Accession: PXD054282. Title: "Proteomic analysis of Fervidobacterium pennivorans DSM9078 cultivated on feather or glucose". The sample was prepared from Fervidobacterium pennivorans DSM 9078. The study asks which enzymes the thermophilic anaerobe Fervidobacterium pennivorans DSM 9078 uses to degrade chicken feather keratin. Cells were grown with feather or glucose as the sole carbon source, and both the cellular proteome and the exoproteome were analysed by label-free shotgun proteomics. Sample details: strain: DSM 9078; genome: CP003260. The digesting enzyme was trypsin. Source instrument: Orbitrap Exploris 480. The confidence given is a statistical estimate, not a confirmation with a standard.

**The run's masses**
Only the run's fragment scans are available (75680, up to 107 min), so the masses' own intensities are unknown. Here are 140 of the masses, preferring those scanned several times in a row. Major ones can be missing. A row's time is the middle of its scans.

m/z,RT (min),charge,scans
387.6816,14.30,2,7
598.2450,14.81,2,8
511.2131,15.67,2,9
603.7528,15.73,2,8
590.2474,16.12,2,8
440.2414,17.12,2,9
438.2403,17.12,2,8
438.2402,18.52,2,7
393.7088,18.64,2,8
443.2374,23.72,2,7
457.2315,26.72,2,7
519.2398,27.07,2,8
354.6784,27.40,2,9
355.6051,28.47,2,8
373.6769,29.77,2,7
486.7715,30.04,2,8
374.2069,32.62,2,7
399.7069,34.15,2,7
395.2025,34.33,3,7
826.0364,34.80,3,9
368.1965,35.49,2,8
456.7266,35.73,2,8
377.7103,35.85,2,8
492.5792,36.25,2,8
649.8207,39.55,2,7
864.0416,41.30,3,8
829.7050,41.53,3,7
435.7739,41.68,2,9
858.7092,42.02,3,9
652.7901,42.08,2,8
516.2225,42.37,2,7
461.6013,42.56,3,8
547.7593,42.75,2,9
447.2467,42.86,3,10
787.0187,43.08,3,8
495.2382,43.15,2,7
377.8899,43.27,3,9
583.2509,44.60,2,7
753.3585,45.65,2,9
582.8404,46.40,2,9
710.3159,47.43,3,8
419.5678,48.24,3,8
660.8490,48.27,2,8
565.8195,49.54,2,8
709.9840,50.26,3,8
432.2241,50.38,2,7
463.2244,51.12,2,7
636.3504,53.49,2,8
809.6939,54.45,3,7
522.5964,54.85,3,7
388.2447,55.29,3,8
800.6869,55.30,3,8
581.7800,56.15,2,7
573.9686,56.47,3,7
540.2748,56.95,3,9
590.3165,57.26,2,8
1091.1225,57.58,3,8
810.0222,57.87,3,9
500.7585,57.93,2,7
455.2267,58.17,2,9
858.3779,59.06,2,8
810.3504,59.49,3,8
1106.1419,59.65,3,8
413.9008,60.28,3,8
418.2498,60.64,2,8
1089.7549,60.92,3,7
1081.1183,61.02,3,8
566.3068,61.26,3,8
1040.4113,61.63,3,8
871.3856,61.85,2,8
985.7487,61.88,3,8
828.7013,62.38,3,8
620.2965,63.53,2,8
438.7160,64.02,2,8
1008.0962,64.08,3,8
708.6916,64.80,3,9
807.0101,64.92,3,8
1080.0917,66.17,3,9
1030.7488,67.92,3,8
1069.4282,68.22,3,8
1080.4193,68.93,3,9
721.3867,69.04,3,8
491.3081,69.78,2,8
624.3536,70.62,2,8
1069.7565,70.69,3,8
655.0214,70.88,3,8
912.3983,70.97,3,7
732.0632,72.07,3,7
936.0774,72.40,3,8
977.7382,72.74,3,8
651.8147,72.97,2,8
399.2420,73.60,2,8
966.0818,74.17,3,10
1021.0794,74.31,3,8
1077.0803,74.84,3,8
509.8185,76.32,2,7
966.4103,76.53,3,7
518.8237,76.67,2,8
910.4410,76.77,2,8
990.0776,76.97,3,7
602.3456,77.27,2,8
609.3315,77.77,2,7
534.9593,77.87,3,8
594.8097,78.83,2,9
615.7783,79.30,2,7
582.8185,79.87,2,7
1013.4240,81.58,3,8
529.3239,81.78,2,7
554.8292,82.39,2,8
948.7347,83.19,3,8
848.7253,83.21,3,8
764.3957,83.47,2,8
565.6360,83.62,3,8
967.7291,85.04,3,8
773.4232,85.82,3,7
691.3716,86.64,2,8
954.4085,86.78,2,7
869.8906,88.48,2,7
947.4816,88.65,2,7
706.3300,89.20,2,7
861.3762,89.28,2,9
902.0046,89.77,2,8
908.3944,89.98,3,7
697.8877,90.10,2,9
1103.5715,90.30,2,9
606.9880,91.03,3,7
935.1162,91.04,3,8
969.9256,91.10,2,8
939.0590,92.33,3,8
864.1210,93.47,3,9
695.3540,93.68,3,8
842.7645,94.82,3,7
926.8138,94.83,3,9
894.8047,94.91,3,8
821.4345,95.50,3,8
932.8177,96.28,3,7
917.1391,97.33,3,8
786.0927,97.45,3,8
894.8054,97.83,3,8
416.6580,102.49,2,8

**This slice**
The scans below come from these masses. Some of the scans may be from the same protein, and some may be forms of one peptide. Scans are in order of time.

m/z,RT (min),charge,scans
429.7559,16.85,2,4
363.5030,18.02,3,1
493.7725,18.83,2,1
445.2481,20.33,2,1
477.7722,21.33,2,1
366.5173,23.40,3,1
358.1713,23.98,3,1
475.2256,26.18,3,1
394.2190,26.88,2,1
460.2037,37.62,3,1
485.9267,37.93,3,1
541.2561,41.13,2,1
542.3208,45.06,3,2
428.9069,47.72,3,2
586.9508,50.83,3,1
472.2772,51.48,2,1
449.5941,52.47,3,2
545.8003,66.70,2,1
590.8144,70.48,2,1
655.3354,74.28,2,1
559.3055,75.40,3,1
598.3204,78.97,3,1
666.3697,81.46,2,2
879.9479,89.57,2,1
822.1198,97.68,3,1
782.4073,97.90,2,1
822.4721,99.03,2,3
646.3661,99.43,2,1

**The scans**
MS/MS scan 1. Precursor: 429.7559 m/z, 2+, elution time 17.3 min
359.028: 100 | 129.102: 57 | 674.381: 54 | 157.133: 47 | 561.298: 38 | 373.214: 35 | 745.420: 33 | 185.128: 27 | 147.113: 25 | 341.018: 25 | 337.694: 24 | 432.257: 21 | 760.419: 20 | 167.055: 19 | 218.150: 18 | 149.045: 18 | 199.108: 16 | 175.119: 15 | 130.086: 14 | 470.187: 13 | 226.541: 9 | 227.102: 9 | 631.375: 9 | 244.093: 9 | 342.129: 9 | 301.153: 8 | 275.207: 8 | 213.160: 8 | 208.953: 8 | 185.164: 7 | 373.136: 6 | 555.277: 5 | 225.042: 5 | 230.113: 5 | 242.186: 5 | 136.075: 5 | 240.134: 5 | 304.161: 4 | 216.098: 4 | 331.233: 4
Peak assignments: 175.119 = y1 +R, 304.161 = y2 +E, 432.257 = y3 +K, 561.298 = y4 +E, 674.381 = y5 +L, 337.694 = y5++, 745.420 = y6 +A, 373.214 = y6++, 185.128 = b2 +LA, 157.133 = a2
Call: LALEKER
Est. probability: 99%

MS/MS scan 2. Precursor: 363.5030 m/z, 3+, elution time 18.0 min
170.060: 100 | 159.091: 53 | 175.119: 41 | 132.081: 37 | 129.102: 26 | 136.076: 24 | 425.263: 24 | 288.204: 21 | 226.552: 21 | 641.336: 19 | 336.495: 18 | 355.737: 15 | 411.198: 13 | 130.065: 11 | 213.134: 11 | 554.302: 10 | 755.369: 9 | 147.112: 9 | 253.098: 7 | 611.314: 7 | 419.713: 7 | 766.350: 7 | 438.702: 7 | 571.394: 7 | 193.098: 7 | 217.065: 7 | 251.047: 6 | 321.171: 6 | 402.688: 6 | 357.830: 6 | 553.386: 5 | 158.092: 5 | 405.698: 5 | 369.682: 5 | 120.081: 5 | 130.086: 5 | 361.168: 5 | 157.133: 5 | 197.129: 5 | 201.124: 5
Peak assignments: 175.119 = y1 +R, 288.204 = y2 +I, 425.263 = y3 +H, 213.134 = y3++, 554.302 = y4 +E, 641.336 = y5 +S, 321.171 = y5++, 755.369 = y6 +N, 158.092 = y1-NH3, 369.682 = y6-NH3++, 357.830 = precursor-NH3+++, 159.091 = imm W
Call: WM[+15.9949]NSEHIR
Est. probability: 99%

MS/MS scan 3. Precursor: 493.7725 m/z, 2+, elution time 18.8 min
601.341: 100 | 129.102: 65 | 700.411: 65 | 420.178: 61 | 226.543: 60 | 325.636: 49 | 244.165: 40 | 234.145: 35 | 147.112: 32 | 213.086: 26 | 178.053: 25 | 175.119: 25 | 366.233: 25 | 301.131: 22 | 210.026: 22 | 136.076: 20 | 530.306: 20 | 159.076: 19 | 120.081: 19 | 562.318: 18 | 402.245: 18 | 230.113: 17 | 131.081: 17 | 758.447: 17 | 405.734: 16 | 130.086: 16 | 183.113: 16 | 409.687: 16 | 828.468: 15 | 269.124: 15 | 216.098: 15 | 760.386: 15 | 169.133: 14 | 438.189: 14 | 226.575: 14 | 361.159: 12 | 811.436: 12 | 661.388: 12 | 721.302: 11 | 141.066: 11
Peak assignments: 175.119 = y1 +R, 402.245 = y3 +NL, 530.306 = y4 +Q, 601.341 = y5 +A, 700.411 = y6 +V, 828.468 = y7 +Q, 159.076 = b2 +AS, 811.436 = y7-NH3, 141.066 = b2-H2O, 269.124 = b3-H2O, 131.081 = a2
Call: ASQVAQNLR
Est. probability: 99%

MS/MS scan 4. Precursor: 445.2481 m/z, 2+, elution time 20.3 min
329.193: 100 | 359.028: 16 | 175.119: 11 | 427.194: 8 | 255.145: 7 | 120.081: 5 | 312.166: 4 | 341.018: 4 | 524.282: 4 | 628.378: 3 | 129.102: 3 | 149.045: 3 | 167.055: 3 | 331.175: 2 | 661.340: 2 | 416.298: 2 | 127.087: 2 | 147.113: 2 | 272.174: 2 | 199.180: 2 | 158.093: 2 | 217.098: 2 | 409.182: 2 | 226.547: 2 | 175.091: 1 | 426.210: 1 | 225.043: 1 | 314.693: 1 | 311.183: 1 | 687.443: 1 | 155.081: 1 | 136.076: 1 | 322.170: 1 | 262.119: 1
Peak assignments: -
Call: none found

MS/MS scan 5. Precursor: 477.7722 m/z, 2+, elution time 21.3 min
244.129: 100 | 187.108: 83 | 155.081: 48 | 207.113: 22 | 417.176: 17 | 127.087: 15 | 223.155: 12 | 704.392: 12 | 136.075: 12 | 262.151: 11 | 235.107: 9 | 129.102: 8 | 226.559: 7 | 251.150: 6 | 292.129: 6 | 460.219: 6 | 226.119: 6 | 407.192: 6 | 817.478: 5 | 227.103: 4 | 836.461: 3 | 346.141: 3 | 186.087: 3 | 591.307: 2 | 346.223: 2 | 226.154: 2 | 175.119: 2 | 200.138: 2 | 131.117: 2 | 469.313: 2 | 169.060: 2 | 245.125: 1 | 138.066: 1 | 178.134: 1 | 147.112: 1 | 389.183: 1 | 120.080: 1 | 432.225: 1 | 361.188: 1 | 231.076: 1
Peak assignments: 175.119 = y1 +R, 262.151 = y2 +S, 591.307 = y5 +ITD, 704.392 = y6 +I, 817.478 = y7 +I, 251.150 = b2 +HI, 245.125 = y2-NH3, 460.219 = y4-H2O, 346.223 = b3-H2O, 223.155 = a2
Call: HIIITDSR
Est. probability: 90%

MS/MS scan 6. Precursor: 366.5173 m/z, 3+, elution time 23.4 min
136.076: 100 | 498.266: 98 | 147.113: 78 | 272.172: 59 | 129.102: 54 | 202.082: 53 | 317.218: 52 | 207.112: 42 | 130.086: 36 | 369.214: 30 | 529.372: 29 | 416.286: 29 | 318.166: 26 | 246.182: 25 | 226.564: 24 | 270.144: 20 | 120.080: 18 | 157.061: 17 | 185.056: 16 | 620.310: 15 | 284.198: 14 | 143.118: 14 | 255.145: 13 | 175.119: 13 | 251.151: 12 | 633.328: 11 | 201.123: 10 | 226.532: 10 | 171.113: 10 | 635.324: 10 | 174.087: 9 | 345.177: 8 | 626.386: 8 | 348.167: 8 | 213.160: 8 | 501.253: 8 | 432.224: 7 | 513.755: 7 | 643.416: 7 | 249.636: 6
Peak assignments: 175.119 = y1 +R, 272.172 = y2 +P, 498.266 = y4 +PE, 249.636 = y4++, 635.324 = y5 +H, 318.166 = y5++, 432.224 = y7++ +DL, 513.755 = y8++ +Y, 255.145 = y2-NH3, 207.112 = a2, 136.076 = imm Y
Call: AYDLHPEPR
Est. probability: 99%
Probable second peptide in the scan: SNLVAVK (2+), giving 147.113 = y1, 202.082 = b2, 246.182 = y2, 317.218 = y3, 416.286 = y4, 529.372 = y5, 643.416 = y6

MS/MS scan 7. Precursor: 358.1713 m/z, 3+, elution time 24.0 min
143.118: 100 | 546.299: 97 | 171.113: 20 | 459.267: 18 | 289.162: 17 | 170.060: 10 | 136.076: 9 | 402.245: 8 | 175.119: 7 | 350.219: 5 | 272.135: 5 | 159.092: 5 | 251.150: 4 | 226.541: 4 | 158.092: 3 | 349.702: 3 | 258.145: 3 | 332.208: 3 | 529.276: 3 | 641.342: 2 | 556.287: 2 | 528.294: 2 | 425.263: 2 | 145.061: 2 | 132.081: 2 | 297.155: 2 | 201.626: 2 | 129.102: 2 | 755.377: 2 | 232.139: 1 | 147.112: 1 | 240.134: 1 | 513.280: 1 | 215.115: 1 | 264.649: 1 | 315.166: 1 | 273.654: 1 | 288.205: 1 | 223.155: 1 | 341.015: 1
Against scan 2, the neutral mass is about 16.00 Da lighter. Recurring here: that scan's y1, y2, y3, y5 and y6.
Peak assignments: 175.119 = y1 +R, 288.205 = y2 +I, 425.263 = y3 +H, 641.342 = y5 +SE, 755.377 = y6 +N, 158.092 = y1-NH3, 159.092 = imm W
Call: WMNSEHIR
Est. probability: 90%

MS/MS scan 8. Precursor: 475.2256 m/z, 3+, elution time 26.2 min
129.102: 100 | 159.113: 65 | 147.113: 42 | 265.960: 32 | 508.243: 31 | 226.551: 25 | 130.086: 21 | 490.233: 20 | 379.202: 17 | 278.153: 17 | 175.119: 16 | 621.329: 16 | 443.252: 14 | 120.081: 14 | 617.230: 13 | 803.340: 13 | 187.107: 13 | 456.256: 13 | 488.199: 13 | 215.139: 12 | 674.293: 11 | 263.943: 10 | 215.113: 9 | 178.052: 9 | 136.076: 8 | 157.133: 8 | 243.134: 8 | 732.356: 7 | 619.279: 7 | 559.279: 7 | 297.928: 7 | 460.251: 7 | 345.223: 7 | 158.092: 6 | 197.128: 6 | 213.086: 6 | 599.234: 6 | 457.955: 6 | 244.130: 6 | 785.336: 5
Peak assignments: 147.113 = y1 +K, 278.153 = y2 +M, 379.202 = y3 +T, 508.243 = y4 +E, 621.329 = y5 +I, 619.279 = y10++, 187.107 = b2 +SV, 559.279 = b5 +KDE, 674.293 = b6 +D, 803.340 = b7 +E, 129.102 = y1-H2O, 130.086 = y1-NH3, 490.233 = y4-H2O, 732.356 = y6-H2O, 785.336 = b7-H2O, 159.113 = a2, 215.139 = int(EI-CO), 243.134 = int(EI), 244.130 = int(KD), 488.199 = int(KDED)
Call: SVKDEDEIETMK
Est. probability: 99%

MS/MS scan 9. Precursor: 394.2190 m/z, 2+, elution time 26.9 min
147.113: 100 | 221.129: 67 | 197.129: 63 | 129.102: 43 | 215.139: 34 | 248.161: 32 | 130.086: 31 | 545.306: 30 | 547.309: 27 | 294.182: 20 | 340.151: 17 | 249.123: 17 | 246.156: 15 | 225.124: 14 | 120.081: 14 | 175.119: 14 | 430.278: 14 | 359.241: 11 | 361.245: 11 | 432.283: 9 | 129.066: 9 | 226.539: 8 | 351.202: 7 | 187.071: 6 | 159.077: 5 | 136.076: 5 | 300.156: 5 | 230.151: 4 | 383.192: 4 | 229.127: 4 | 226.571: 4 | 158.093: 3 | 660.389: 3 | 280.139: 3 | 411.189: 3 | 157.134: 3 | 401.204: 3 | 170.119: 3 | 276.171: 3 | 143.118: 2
Peak assignments: 175.119 = y1 +R, 246.156 = y2 +A, 359.241 = y3 +I, 430.278 = y4 +A, 545.306 = y5 +D, 158.093 = y1-NH3, 229.127 = y2-NH3, 225.124 = b2-H2O, 340.151 = b3-H2O, 411.189 = b4-H2O, 215.139 = a2, 300.156 = int(IDA)
Call: EIDAIAR
Est. probability: 75%
Lower-ranked matches: ELDAIAR [25%]
The I/L forms fit the peaks equally well.

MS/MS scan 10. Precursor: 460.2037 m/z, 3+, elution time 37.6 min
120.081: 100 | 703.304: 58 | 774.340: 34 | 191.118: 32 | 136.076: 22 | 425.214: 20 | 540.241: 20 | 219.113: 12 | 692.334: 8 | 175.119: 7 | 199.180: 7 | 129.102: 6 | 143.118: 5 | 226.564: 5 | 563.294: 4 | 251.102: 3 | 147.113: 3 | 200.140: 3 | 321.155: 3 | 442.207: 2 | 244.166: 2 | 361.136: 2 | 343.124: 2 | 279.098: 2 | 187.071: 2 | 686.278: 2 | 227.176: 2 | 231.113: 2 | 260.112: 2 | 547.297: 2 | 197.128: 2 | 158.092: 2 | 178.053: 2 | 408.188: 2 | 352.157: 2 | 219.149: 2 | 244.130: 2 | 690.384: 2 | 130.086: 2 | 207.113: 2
Peak assignments: -
Call: not identified

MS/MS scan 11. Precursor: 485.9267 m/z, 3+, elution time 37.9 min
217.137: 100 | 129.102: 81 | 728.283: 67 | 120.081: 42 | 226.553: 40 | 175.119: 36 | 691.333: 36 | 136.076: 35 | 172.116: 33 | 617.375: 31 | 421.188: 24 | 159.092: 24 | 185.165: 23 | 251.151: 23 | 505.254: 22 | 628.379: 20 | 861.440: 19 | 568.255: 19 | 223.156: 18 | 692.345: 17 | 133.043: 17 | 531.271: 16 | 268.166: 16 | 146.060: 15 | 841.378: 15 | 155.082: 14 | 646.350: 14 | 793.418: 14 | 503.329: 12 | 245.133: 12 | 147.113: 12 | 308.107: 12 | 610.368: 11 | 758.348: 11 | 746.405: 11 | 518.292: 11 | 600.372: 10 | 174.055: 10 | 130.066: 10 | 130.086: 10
Peak assignments: 175.119 = y1 +R, 505.254 = y4 +QAM, 691.333 = y5 +W, 628.379 = b6, 610.368 = b6-H2O, 159.092 = imm W
Call: RSLGLTHWQAMR
Est. probability: 85%

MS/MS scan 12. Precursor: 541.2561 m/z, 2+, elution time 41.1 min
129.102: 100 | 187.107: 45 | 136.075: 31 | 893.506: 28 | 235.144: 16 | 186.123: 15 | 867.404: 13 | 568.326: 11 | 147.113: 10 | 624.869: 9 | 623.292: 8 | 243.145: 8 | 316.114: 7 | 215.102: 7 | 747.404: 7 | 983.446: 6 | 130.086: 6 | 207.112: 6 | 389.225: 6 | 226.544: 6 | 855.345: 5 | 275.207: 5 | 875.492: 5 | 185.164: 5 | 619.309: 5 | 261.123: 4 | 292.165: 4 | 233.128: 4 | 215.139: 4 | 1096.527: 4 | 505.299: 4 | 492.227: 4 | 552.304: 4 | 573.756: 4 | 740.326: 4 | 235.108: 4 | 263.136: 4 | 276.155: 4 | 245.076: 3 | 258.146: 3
Peak assignments: 147.113 = y1 +K, 276.155 = y2 +E, 552.304 = y4 +YL, 867.404 = y7 +DEA, 215.102 = b2 +DV, 129.102 = y1-H2O, 130.086 = y1-NH3, 258.146 = y2-H2O, 187.107 = a2, 316.114 = int(DEA), 136.075 = imm Y
Call: DVDEAYLEK
Est. probability: 98%

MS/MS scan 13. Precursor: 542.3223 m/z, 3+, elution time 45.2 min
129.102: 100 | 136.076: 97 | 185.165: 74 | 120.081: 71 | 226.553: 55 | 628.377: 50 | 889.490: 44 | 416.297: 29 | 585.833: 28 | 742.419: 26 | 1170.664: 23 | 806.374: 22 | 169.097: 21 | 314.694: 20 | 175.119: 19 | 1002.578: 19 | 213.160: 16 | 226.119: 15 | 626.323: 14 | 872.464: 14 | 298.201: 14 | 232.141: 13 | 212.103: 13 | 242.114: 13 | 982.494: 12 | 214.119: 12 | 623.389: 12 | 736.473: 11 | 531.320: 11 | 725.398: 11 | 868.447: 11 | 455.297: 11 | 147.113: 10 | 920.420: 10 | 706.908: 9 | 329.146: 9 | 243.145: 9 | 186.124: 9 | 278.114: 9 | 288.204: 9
Peak assignments: 175.119 = y1 +R, 288.204 = y2 +L, 416.297 = y3 +K, 531.320 = y4 +D, 628.377 = y5 +P, 314.694 = y5++, 742.419 = y6 +N, 889.490 = y7 +F, 1002.578 = y8 +I, 1170.664 = y10 +PA, 585.833 = y10++, 706.908 = y12++ +KN, 213.160 = b2 +LV, 455.297 = b4 +KN, 623.389 = b6 +PA, 736.473 = b7 +I, 725.398 = y6-NH3, 872.464 = y7-NH3, 185.165 = a2, 169.097 = int(PA), 212.103 = int(NP), 243.145 = int(KN), 120.081 = imm F
Call: LVKNPAIFNPDKLR
Est. probability: 99%

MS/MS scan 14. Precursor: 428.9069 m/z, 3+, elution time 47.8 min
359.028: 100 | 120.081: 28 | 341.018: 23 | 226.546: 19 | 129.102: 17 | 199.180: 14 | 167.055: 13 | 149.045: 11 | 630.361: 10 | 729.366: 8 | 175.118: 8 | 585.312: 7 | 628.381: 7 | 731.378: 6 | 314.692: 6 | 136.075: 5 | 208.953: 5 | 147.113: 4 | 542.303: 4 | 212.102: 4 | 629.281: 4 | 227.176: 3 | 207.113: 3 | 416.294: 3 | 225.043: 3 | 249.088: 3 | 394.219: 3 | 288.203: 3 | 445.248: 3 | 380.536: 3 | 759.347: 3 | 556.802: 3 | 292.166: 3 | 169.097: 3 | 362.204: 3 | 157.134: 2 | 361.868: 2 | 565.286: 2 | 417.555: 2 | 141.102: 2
Relative to scan 13, the neutral mass is about 340.25 Da lighter. Recurring here: scan 13's y1, y2, y3, y5 and y5++.
Peak assignments: 175.118 = y1 +R, 288.203 = y2 +L, 416.294 = y3 +K, 628.381 = y5 +PD, 314.692 = y5++, 445.248 = y7++ +FN, 212.102 = b2 +NP, 120.081 = imm F
Call: NPAIFNPDKLR
Est. probability: 99%

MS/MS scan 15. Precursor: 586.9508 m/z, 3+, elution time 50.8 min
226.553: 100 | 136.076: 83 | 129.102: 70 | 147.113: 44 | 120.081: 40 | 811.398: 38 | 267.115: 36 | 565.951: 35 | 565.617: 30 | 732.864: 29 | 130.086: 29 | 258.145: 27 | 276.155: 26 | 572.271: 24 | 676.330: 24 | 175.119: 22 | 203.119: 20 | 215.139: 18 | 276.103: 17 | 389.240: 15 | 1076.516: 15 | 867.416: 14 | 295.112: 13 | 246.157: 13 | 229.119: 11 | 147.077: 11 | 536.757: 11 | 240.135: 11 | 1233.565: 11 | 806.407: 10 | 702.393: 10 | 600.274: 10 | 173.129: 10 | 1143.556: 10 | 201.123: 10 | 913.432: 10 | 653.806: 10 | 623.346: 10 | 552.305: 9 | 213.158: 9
Against scan 12, this peptide measures about 677.33 Da heavier. The peaks in common include scan 12's y1, y2, y4 and y7.
Peak assignments: 147.113 = y1 +K, 276.155 = y2 +E, 389.240 = y3 +L, 552.305 = y4 +Y, 623.346 = y5 +A, 867.416 = y7 +DE, 676.330 = y11++, 732.864 = y12++ +I, 806.407 = y13++ +F, 295.112 = b2 +M[+15.9949]F, 129.102 = y1-H2O, 130.086 = y1-NH3, 258.145 = y2-H2O, 267.115 = a2, 565.617 = precursor-CH4SO+++, 120.081 = imm F, 136.076 = imm Y, 565.951 = precursor-CH4SO+++ M+1
Call: M[+15.9949]FINRDVDEAYLEK
Est. probability: 99%

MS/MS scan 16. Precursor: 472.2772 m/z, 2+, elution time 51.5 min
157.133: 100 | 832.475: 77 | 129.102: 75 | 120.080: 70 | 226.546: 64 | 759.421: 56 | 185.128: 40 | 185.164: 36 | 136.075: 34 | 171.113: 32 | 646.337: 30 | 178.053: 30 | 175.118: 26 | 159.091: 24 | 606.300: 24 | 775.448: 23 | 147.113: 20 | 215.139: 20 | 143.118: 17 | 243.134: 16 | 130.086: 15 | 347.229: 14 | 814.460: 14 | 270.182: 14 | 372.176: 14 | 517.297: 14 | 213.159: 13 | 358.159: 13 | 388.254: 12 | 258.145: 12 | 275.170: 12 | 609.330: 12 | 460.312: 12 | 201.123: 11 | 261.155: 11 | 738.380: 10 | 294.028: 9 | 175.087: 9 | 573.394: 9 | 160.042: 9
Peak assignments: 147.113 = y1 +K, 275.170 = y2 +Q, 388.254 = y3 +L, 517.297 = y4 +E, 646.337 = y5 +E, 759.421 = y6 +L, 185.128 = b2 +AL, 129.102 = y1-H2O, 130.086 = y1-NH3, 258.145 = y2-NH3, 157.133 = a2, 372.176 = int(LEE)
Call: ALLEELQK
Est. probability: 99%

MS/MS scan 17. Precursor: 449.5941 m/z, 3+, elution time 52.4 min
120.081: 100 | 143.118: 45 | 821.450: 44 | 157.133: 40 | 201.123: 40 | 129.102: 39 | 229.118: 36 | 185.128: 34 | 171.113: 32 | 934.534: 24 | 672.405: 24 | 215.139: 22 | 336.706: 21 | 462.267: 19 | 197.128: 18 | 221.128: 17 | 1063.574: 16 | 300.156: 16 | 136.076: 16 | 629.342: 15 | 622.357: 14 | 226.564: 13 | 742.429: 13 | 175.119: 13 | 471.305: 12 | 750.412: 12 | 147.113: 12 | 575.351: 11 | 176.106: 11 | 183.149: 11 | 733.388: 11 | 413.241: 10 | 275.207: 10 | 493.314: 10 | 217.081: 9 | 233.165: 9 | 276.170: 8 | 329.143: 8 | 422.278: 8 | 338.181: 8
Peak assignments: 147.113 = y1 +K, 275.207 = y2 +K, 422.278 = y3 +F, 493.314 = y4 +A, 622.357 = y5 +E, 750.412 = y6 +Q, 821.450 = y7 +A, 934.534 = y8 +I, 1063.574 = y9 +E, 185.128 = b2 +IA, 413.241 = b4 +VE, 129.102 = y1-H2O, 733.388 = y6-NH3, 157.133 = a2, 143.118 = int(AV-CO), 171.113 = int(AV), 201.123 = int(VE-CO), 229.118 = int(VE), 276.170 = int(FK), 300.156 = int(AVE), 329.143 = int(AQE), 120.081 = imm F
Call: IAVEIAQEAFKK
Est. probability: 99%

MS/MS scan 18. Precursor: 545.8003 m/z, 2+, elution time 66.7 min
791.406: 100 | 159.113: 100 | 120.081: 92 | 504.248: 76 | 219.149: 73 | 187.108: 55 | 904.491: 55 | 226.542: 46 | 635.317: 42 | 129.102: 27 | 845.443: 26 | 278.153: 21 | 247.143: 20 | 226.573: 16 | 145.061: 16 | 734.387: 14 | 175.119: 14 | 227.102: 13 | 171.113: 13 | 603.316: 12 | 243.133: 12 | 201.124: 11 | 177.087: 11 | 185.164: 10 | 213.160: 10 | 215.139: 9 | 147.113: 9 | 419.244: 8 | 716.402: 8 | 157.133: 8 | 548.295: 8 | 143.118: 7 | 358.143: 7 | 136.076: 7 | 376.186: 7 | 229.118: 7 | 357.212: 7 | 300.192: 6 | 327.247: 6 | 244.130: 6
Peak assignments: 175.119 = y1 +R, 419.244 = y3 +LM, 635.317 = y5 +SE, 734.387 = y6 +V, 791.406 = y7 +G, 904.491 = y8 +I, 187.108 = b2 +SV, 300.192 = b3 +I, 357.212 = b4 +G, 159.113 = a2, 143.118 = int(IG-CO), 171.113 = int(IG), 185.164 = int(VI-CO), 213.160 = int(VI), 215.139 = int(EL-CO), 243.133 = int(EL), 244.130 = int(GVS)
Call: SVIGVSELMR
Est. probability: 99%

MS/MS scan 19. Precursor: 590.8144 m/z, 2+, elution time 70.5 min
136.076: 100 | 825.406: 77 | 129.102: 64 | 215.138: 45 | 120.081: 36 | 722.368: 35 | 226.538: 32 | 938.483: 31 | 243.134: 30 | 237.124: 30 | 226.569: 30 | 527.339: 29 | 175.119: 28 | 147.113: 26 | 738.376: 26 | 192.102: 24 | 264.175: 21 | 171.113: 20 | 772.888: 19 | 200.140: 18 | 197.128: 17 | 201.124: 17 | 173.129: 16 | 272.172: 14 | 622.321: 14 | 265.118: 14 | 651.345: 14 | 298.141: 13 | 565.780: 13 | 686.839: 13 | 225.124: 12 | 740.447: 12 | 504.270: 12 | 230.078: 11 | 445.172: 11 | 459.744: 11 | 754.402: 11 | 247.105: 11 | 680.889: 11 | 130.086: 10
Peak assignments: 175.119 = y1 +R, 504.270 = y4 +SLE, 651.345 = y5 +F, 738.376 = y6 +S, 825.406 = y7 +S, 938.483 = y8 +I, 243.134 = b2 +EL, 225.124 = b2-H2O, 215.138 = a2, 120.081 = imm F
Call: ELISSFSLER
Est. probability: 99%

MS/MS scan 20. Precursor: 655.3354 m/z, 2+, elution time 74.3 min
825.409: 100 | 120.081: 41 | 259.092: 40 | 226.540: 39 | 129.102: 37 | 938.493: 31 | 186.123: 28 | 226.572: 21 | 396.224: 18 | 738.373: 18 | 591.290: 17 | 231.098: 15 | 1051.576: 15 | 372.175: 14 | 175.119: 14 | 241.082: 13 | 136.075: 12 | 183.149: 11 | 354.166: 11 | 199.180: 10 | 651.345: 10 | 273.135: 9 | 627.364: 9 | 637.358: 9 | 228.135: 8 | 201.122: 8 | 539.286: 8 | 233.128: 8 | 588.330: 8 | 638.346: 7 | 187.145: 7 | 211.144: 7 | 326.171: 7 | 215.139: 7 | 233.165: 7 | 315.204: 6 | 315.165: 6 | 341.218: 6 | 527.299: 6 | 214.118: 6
Against scan 19, this peptide measures about 129.04 Da heavier. Recurring here: that scan's y1, y5, y6, y7 and y8. Moved by the same mass: that scan's b2 to 372.175 (b3 here).
Peak assignments: 175.119 = y1 +R, 651.345 = y5, 738.373 = y6 +S, 825.409 = y7 +S, 938.493 = y8 +I, 1051.576 = y9 +L, 259.092 = b2 +EE, 372.175 = b3 +L, 241.082 = b2-H2O, 354.166 = b3-H2O, 231.098 = a2, 201.122 = int(IS), 120.081 = imm F
Call: EELISSFSLER
Est. probability: 99%

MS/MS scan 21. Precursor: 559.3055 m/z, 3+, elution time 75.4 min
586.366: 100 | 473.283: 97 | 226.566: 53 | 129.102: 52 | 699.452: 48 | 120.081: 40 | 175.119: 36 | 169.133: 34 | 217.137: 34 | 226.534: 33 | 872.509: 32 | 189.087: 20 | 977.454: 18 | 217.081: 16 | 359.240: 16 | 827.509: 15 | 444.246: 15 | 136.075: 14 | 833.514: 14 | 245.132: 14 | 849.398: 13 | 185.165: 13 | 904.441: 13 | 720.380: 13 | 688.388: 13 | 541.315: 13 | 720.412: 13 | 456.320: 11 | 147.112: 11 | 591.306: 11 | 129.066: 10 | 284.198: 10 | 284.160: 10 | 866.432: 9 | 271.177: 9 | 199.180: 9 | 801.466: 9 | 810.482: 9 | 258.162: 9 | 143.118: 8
Peak assignments: 175.119 = y1 +R, 359.240 = y3 +AL, 473.283 = y4 +N, 586.366 = y5 +I, 699.452 = y6 +L, 827.509 = y7 +Q, 217.081 = b2 +SE, 444.246 = b4 +KV, 849.398 = b7 +FEE, 977.454 = b8 +Q, 271.177 = y2-NH3, 810.482 = y7-NH3, 189.087 = a2, 120.081 = imm F
Call: SEKVFEEQLINALR
Est. probability: 99%

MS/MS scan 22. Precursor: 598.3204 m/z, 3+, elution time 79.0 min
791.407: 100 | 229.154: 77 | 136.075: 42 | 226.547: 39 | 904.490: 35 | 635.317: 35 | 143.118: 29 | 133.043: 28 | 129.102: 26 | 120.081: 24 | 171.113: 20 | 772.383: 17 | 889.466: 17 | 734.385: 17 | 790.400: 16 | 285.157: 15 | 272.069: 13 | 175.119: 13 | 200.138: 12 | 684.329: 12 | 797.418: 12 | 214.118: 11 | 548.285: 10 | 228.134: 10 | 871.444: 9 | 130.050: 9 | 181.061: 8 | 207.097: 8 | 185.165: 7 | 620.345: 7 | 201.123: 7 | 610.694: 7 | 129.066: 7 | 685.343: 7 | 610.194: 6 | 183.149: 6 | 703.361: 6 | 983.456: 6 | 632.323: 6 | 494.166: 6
Against scan 18, this peptide measures about 702.35 Da heavier. The peaks in common include that scan's y1, y5, y6, y7 and y8. Shifted by that mass: that scan's b2 to 889.466 (b9 here).
Peak assignments: 175.119 = y1 +R, 548.285 = y4 +ELM, 635.317 = y5 +S, 734.385 = y6 +V, 791.407 = y7 +G, 904.490 = y8 +I, 632.323 = b6, 703.361 = b7 +A, 790.400 = b8 +S, 889.466 = b9 +V, 772.383 = b8-H2O, 871.444 = b9-H2O
Call: TKDSSLASVIGVSELMR
Est. probability: 99%

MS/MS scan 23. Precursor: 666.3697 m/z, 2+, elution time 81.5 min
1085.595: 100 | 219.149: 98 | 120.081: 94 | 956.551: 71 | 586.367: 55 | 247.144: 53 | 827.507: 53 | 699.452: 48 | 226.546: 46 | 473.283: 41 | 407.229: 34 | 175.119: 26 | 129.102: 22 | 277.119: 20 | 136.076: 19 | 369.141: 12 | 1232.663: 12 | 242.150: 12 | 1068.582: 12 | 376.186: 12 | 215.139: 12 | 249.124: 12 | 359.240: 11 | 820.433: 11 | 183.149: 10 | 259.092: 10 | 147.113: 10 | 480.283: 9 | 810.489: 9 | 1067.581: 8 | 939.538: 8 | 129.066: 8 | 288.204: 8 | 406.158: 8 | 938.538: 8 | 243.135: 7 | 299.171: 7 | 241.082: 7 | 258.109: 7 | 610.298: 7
Against scan 21, this peptide measures about 344.17 Da lighter. Recurring here: that scan's y1, y3, y4, y5, y6 and y7.
Peak assignments: 175.119 = y1 +R, 288.204 = y2 +L, 359.240 = y3 +A, 473.283 = y4 +N, 586.367 = y5 +I, 699.452 = y6 +L, 827.507 = y7 +Q, 956.551 = y8 +E, 1085.595 = y9 +E, 1232.663 = y10 +F, 247.144 = b2 +VF, 376.186 = b3 +E, 810.489 = y7-NH3, 938.538 = y8-H2O, 1067.581 = y9-H2O, 219.149 = a2, 241.082 = int(EE-H2O), 242.150 = int(QL), 249.124 = int(FE-CO), 258.109 = int(EQ), 259.092 = int(EE), 277.119 = int(FE), 299.171 = int(INA), 406.158 = int(FEE), 120.081 = imm F, 939.538 = y8-H2O M+1
Call: VFEEQLINALR
Est. probability: 99%

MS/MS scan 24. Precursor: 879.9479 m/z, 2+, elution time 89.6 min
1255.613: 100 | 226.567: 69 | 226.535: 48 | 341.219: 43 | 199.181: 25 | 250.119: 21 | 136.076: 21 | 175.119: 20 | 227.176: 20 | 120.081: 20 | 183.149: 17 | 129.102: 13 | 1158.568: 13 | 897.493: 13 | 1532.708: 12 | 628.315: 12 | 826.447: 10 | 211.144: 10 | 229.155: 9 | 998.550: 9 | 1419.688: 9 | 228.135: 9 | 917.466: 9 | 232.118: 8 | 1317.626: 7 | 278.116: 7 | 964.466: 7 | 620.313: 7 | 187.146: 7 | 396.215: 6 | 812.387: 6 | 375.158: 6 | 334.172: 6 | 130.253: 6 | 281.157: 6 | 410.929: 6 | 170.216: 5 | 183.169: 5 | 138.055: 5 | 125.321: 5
Peak assignments: 175.119 = y1 +R, 826.447 = y6, 897.493 = y7 +A, 998.550 = y8 +T, 1158.568 = y9 +C[+57.0215], 1255.613 = y10 +P, 628.315 = y10++, 1532.708 = y12 +NY, 227.176 = b2 +LI, 341.219 = b3 +N, 199.181 = a2, 228.135 = int(IN), 250.119 = int(NY-CO), 278.116 = int(NY), 120.081 = imm F, 136.076 = imm Y
Call: LINYPC[+57.0215]TAYVEFLR
Est. probability: 99%

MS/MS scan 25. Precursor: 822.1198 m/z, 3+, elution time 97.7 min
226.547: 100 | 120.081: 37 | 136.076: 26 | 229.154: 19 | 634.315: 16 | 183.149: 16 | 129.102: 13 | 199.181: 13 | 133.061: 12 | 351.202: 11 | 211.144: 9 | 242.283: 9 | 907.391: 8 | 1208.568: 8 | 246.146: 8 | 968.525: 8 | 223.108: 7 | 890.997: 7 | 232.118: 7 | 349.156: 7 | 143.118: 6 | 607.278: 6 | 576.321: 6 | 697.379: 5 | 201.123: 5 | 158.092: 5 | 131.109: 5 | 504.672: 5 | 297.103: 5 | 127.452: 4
Peak assignments: -
Call: unassigned

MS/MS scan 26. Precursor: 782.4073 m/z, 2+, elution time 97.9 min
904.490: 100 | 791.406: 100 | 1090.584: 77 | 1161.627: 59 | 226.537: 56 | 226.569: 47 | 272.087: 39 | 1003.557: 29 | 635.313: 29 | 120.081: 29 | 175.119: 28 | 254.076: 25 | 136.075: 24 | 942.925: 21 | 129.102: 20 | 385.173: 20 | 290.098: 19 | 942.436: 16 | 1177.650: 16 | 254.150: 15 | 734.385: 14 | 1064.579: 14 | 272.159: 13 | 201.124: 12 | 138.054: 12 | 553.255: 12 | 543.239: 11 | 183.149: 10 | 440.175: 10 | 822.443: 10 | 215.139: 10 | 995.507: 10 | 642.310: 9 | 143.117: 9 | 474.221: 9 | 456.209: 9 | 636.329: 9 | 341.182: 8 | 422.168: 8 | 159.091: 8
Relative to scan 22, the neutral mass is about 229.14 Da lighter. Shared peaks include scan 22's y1, y5, y6, y7 and y8. Shifted by that mass: that scan's b7 to 474.221 (b5 here).
Peak assignments: 175.119 = y1 +R, 635.313 = y5, 734.385 = y6 +V, 791.406 = y7 +G, 904.490 = y8 +I, 1003.557 = y9 +V, 1090.584 = y10 +S, 1161.627 = y11 +A, 290.098 = b3 +DSS, 474.221 = b5 +LA, 272.087 = b3-H2O, 385.173 = b4-H2O, 456.209 = b5-H2O, 543.239 = b6-H2O, 642.310 = b7-H2O, 201.124 = int(SL), 254.150 = int(SLA-H2O), 272.159 = int(SLA)
Call: DSSLASVIGVSELMR
Est. probability: 99%

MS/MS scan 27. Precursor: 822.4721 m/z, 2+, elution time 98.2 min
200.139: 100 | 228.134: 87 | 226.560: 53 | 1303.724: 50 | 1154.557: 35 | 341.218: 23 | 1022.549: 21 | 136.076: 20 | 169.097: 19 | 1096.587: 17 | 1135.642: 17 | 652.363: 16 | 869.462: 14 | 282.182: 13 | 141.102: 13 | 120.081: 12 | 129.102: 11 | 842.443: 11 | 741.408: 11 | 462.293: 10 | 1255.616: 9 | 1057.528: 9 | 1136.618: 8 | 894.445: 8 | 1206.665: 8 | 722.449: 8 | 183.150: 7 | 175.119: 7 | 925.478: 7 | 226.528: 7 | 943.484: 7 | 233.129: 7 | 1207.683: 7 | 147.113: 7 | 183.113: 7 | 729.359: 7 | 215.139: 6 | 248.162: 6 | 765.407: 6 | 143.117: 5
Peak assignments: 147.113 = y1 +K, 248.162 = y2 +T, 462.293 = y4 +TL, 722.449 = y6 +FI, 1022.549 = y9 +GNE, 1135.642 = y10 +L, 1206.665 = y11 +A, 1303.724 = y12 +P, 652.363 = y12++, 228.134 = b2 +NI, 341.218 = b3 +L, 129.102 = y1-H2O, 200.139 = a2, 141.102 = int(PA-CO), 169.097 = int(PA), 215.139 = int(IT), 282.182 = int(LPA), 120.081 = imm F
Call: NILPALGNEFITLTK
Est. probability: 99%
Probable second peptide in the scan: RLVWADQLNITPYEYWLQR (3+), giving 175.119 = y1, 741.408 = b6, 765.407 = y5, 869.462 = b7, 894.445 = y6, 1096.587 = b9, 1154.557 = y8, 1255.616 = y9

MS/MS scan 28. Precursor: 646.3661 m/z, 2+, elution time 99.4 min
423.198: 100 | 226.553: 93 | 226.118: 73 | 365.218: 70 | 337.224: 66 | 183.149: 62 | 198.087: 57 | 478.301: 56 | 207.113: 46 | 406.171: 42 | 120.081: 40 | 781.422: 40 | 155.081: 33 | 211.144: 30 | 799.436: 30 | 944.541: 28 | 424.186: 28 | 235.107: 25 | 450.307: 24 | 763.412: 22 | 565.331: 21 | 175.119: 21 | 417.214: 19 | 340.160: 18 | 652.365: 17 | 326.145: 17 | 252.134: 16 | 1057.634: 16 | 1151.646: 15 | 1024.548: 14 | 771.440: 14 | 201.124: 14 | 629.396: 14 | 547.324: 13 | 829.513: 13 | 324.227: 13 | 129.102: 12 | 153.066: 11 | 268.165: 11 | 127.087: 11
Peak assignments: 175.119 = y1 +R, 629.396 = y5, 829.513 = y7 +TV, 944.541 = y8 +D, 1057.634 = y9 +L, 235.107 = b2 +SF, 207.113 = a2, 120.081 = imm F
Call: SFLDTVVELIR
Est. probability: 99%

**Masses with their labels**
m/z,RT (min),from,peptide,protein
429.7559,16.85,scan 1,LALEKER,Xaa-Pro aminopeptidase (H9UB94)
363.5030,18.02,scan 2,WM[+15.9949]NSEHIR,gltX
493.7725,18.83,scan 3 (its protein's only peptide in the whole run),ASQVAQNLR,Prepilin-type N-terminal cleavage/methylation domain-containing protein (A0A172T2H5) (rests on one peptide)
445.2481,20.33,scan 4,unlabelled,-
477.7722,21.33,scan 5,HIIITDSR,Xaa-Pro aminopeptidase (H9UB94)
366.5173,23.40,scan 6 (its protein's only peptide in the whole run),AYDLHPEPR,DUF1576 domain-containing protein (H9UAX6) (rests on one peptide)
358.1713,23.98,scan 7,WMNSEHIR,gltX
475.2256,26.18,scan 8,SVKDEDEIETMK,Xaa-Pro aminopeptidase (H9UB94)
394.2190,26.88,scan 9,EIDAIAR (I or L uncertain),Xaa-Pro aminopeptidase (H9UB94)
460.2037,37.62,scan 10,unlabelled,-
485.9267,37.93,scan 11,RSLGLTHWQAMR,"Amino acid ABC transporter membrane protein, PAAT family (H9UCQ2)"
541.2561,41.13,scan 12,DVDEAYLEK,gltX
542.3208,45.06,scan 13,LVKNPAIFNPDKLR,gltX
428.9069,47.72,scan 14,NPAIFNPDKLR,gltX
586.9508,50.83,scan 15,M[+15.9949]FINRDVDEAYLEK,gltX
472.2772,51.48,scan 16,ALLEELQK,gltX
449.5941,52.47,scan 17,IAVEIAQEAFKK,Xaa-Pro aminopeptidase (H9UB94)
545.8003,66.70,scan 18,SVIGVSELMR,"Amino acid ABC transporter membrane protein, PAAT family (H9UCQ2)"
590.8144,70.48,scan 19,ELISSFSLER,gltX
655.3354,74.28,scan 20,EELISSFSLER,gltX
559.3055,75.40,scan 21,SEKVFEEQLINALR,gltX
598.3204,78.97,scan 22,TKDSSLASVIGVSELMR,"Amino acid ABC transporter membrane protein, PAAT family (H9UCQ2)"
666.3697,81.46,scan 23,VFEEQLINALR,gltX
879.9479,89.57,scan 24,LINYPC[+57.0215]TAYVEFLR,"Amino acid ABC transporter membrane protein, PAAT family (H9UCQ2)"
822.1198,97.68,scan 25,unlabelled,-
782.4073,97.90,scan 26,DSSLASVIGVSELMR,"Amino acid ABC transporter membrane protein, PAAT family (H9UCQ2)"
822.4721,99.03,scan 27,NILPALGNEFITLTK,"Amino acid ABC transporter membrane protein, PAAT family (H9UCQ2)"
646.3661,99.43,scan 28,SFLDTVVELIR,Xaa-Pro aminopeptidase (H9UB94)

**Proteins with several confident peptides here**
- Scans 1, 5, 8, 9, 17 and 28: 6 peptides of Xaa-Pro aminopeptidase (Ferpe_0658, H9UB94). These scans cover residues 56-63, 84-94, 101-107, 137-160 and 274-280 of its 364 residues.
- Scans 2, 7, 12, 13, 14, 15, 16, 19, 20, 21 and 23: 10 peptides of Glutamate--tRNA ligase (gltX, H9UAR2). These scans cover residues 53-66, 299-331, 344-357 and 399-406 of its 472 residues.
- Scans 11, 18, 22, 24, 26 and 27: 6 peptides of Amino acid ABC transporter membrane protein, PAAT family (Ferpe_1207, H9UCQ2). These scans cover residues 49-62, 122-133 and 143-172 of its 216 residues.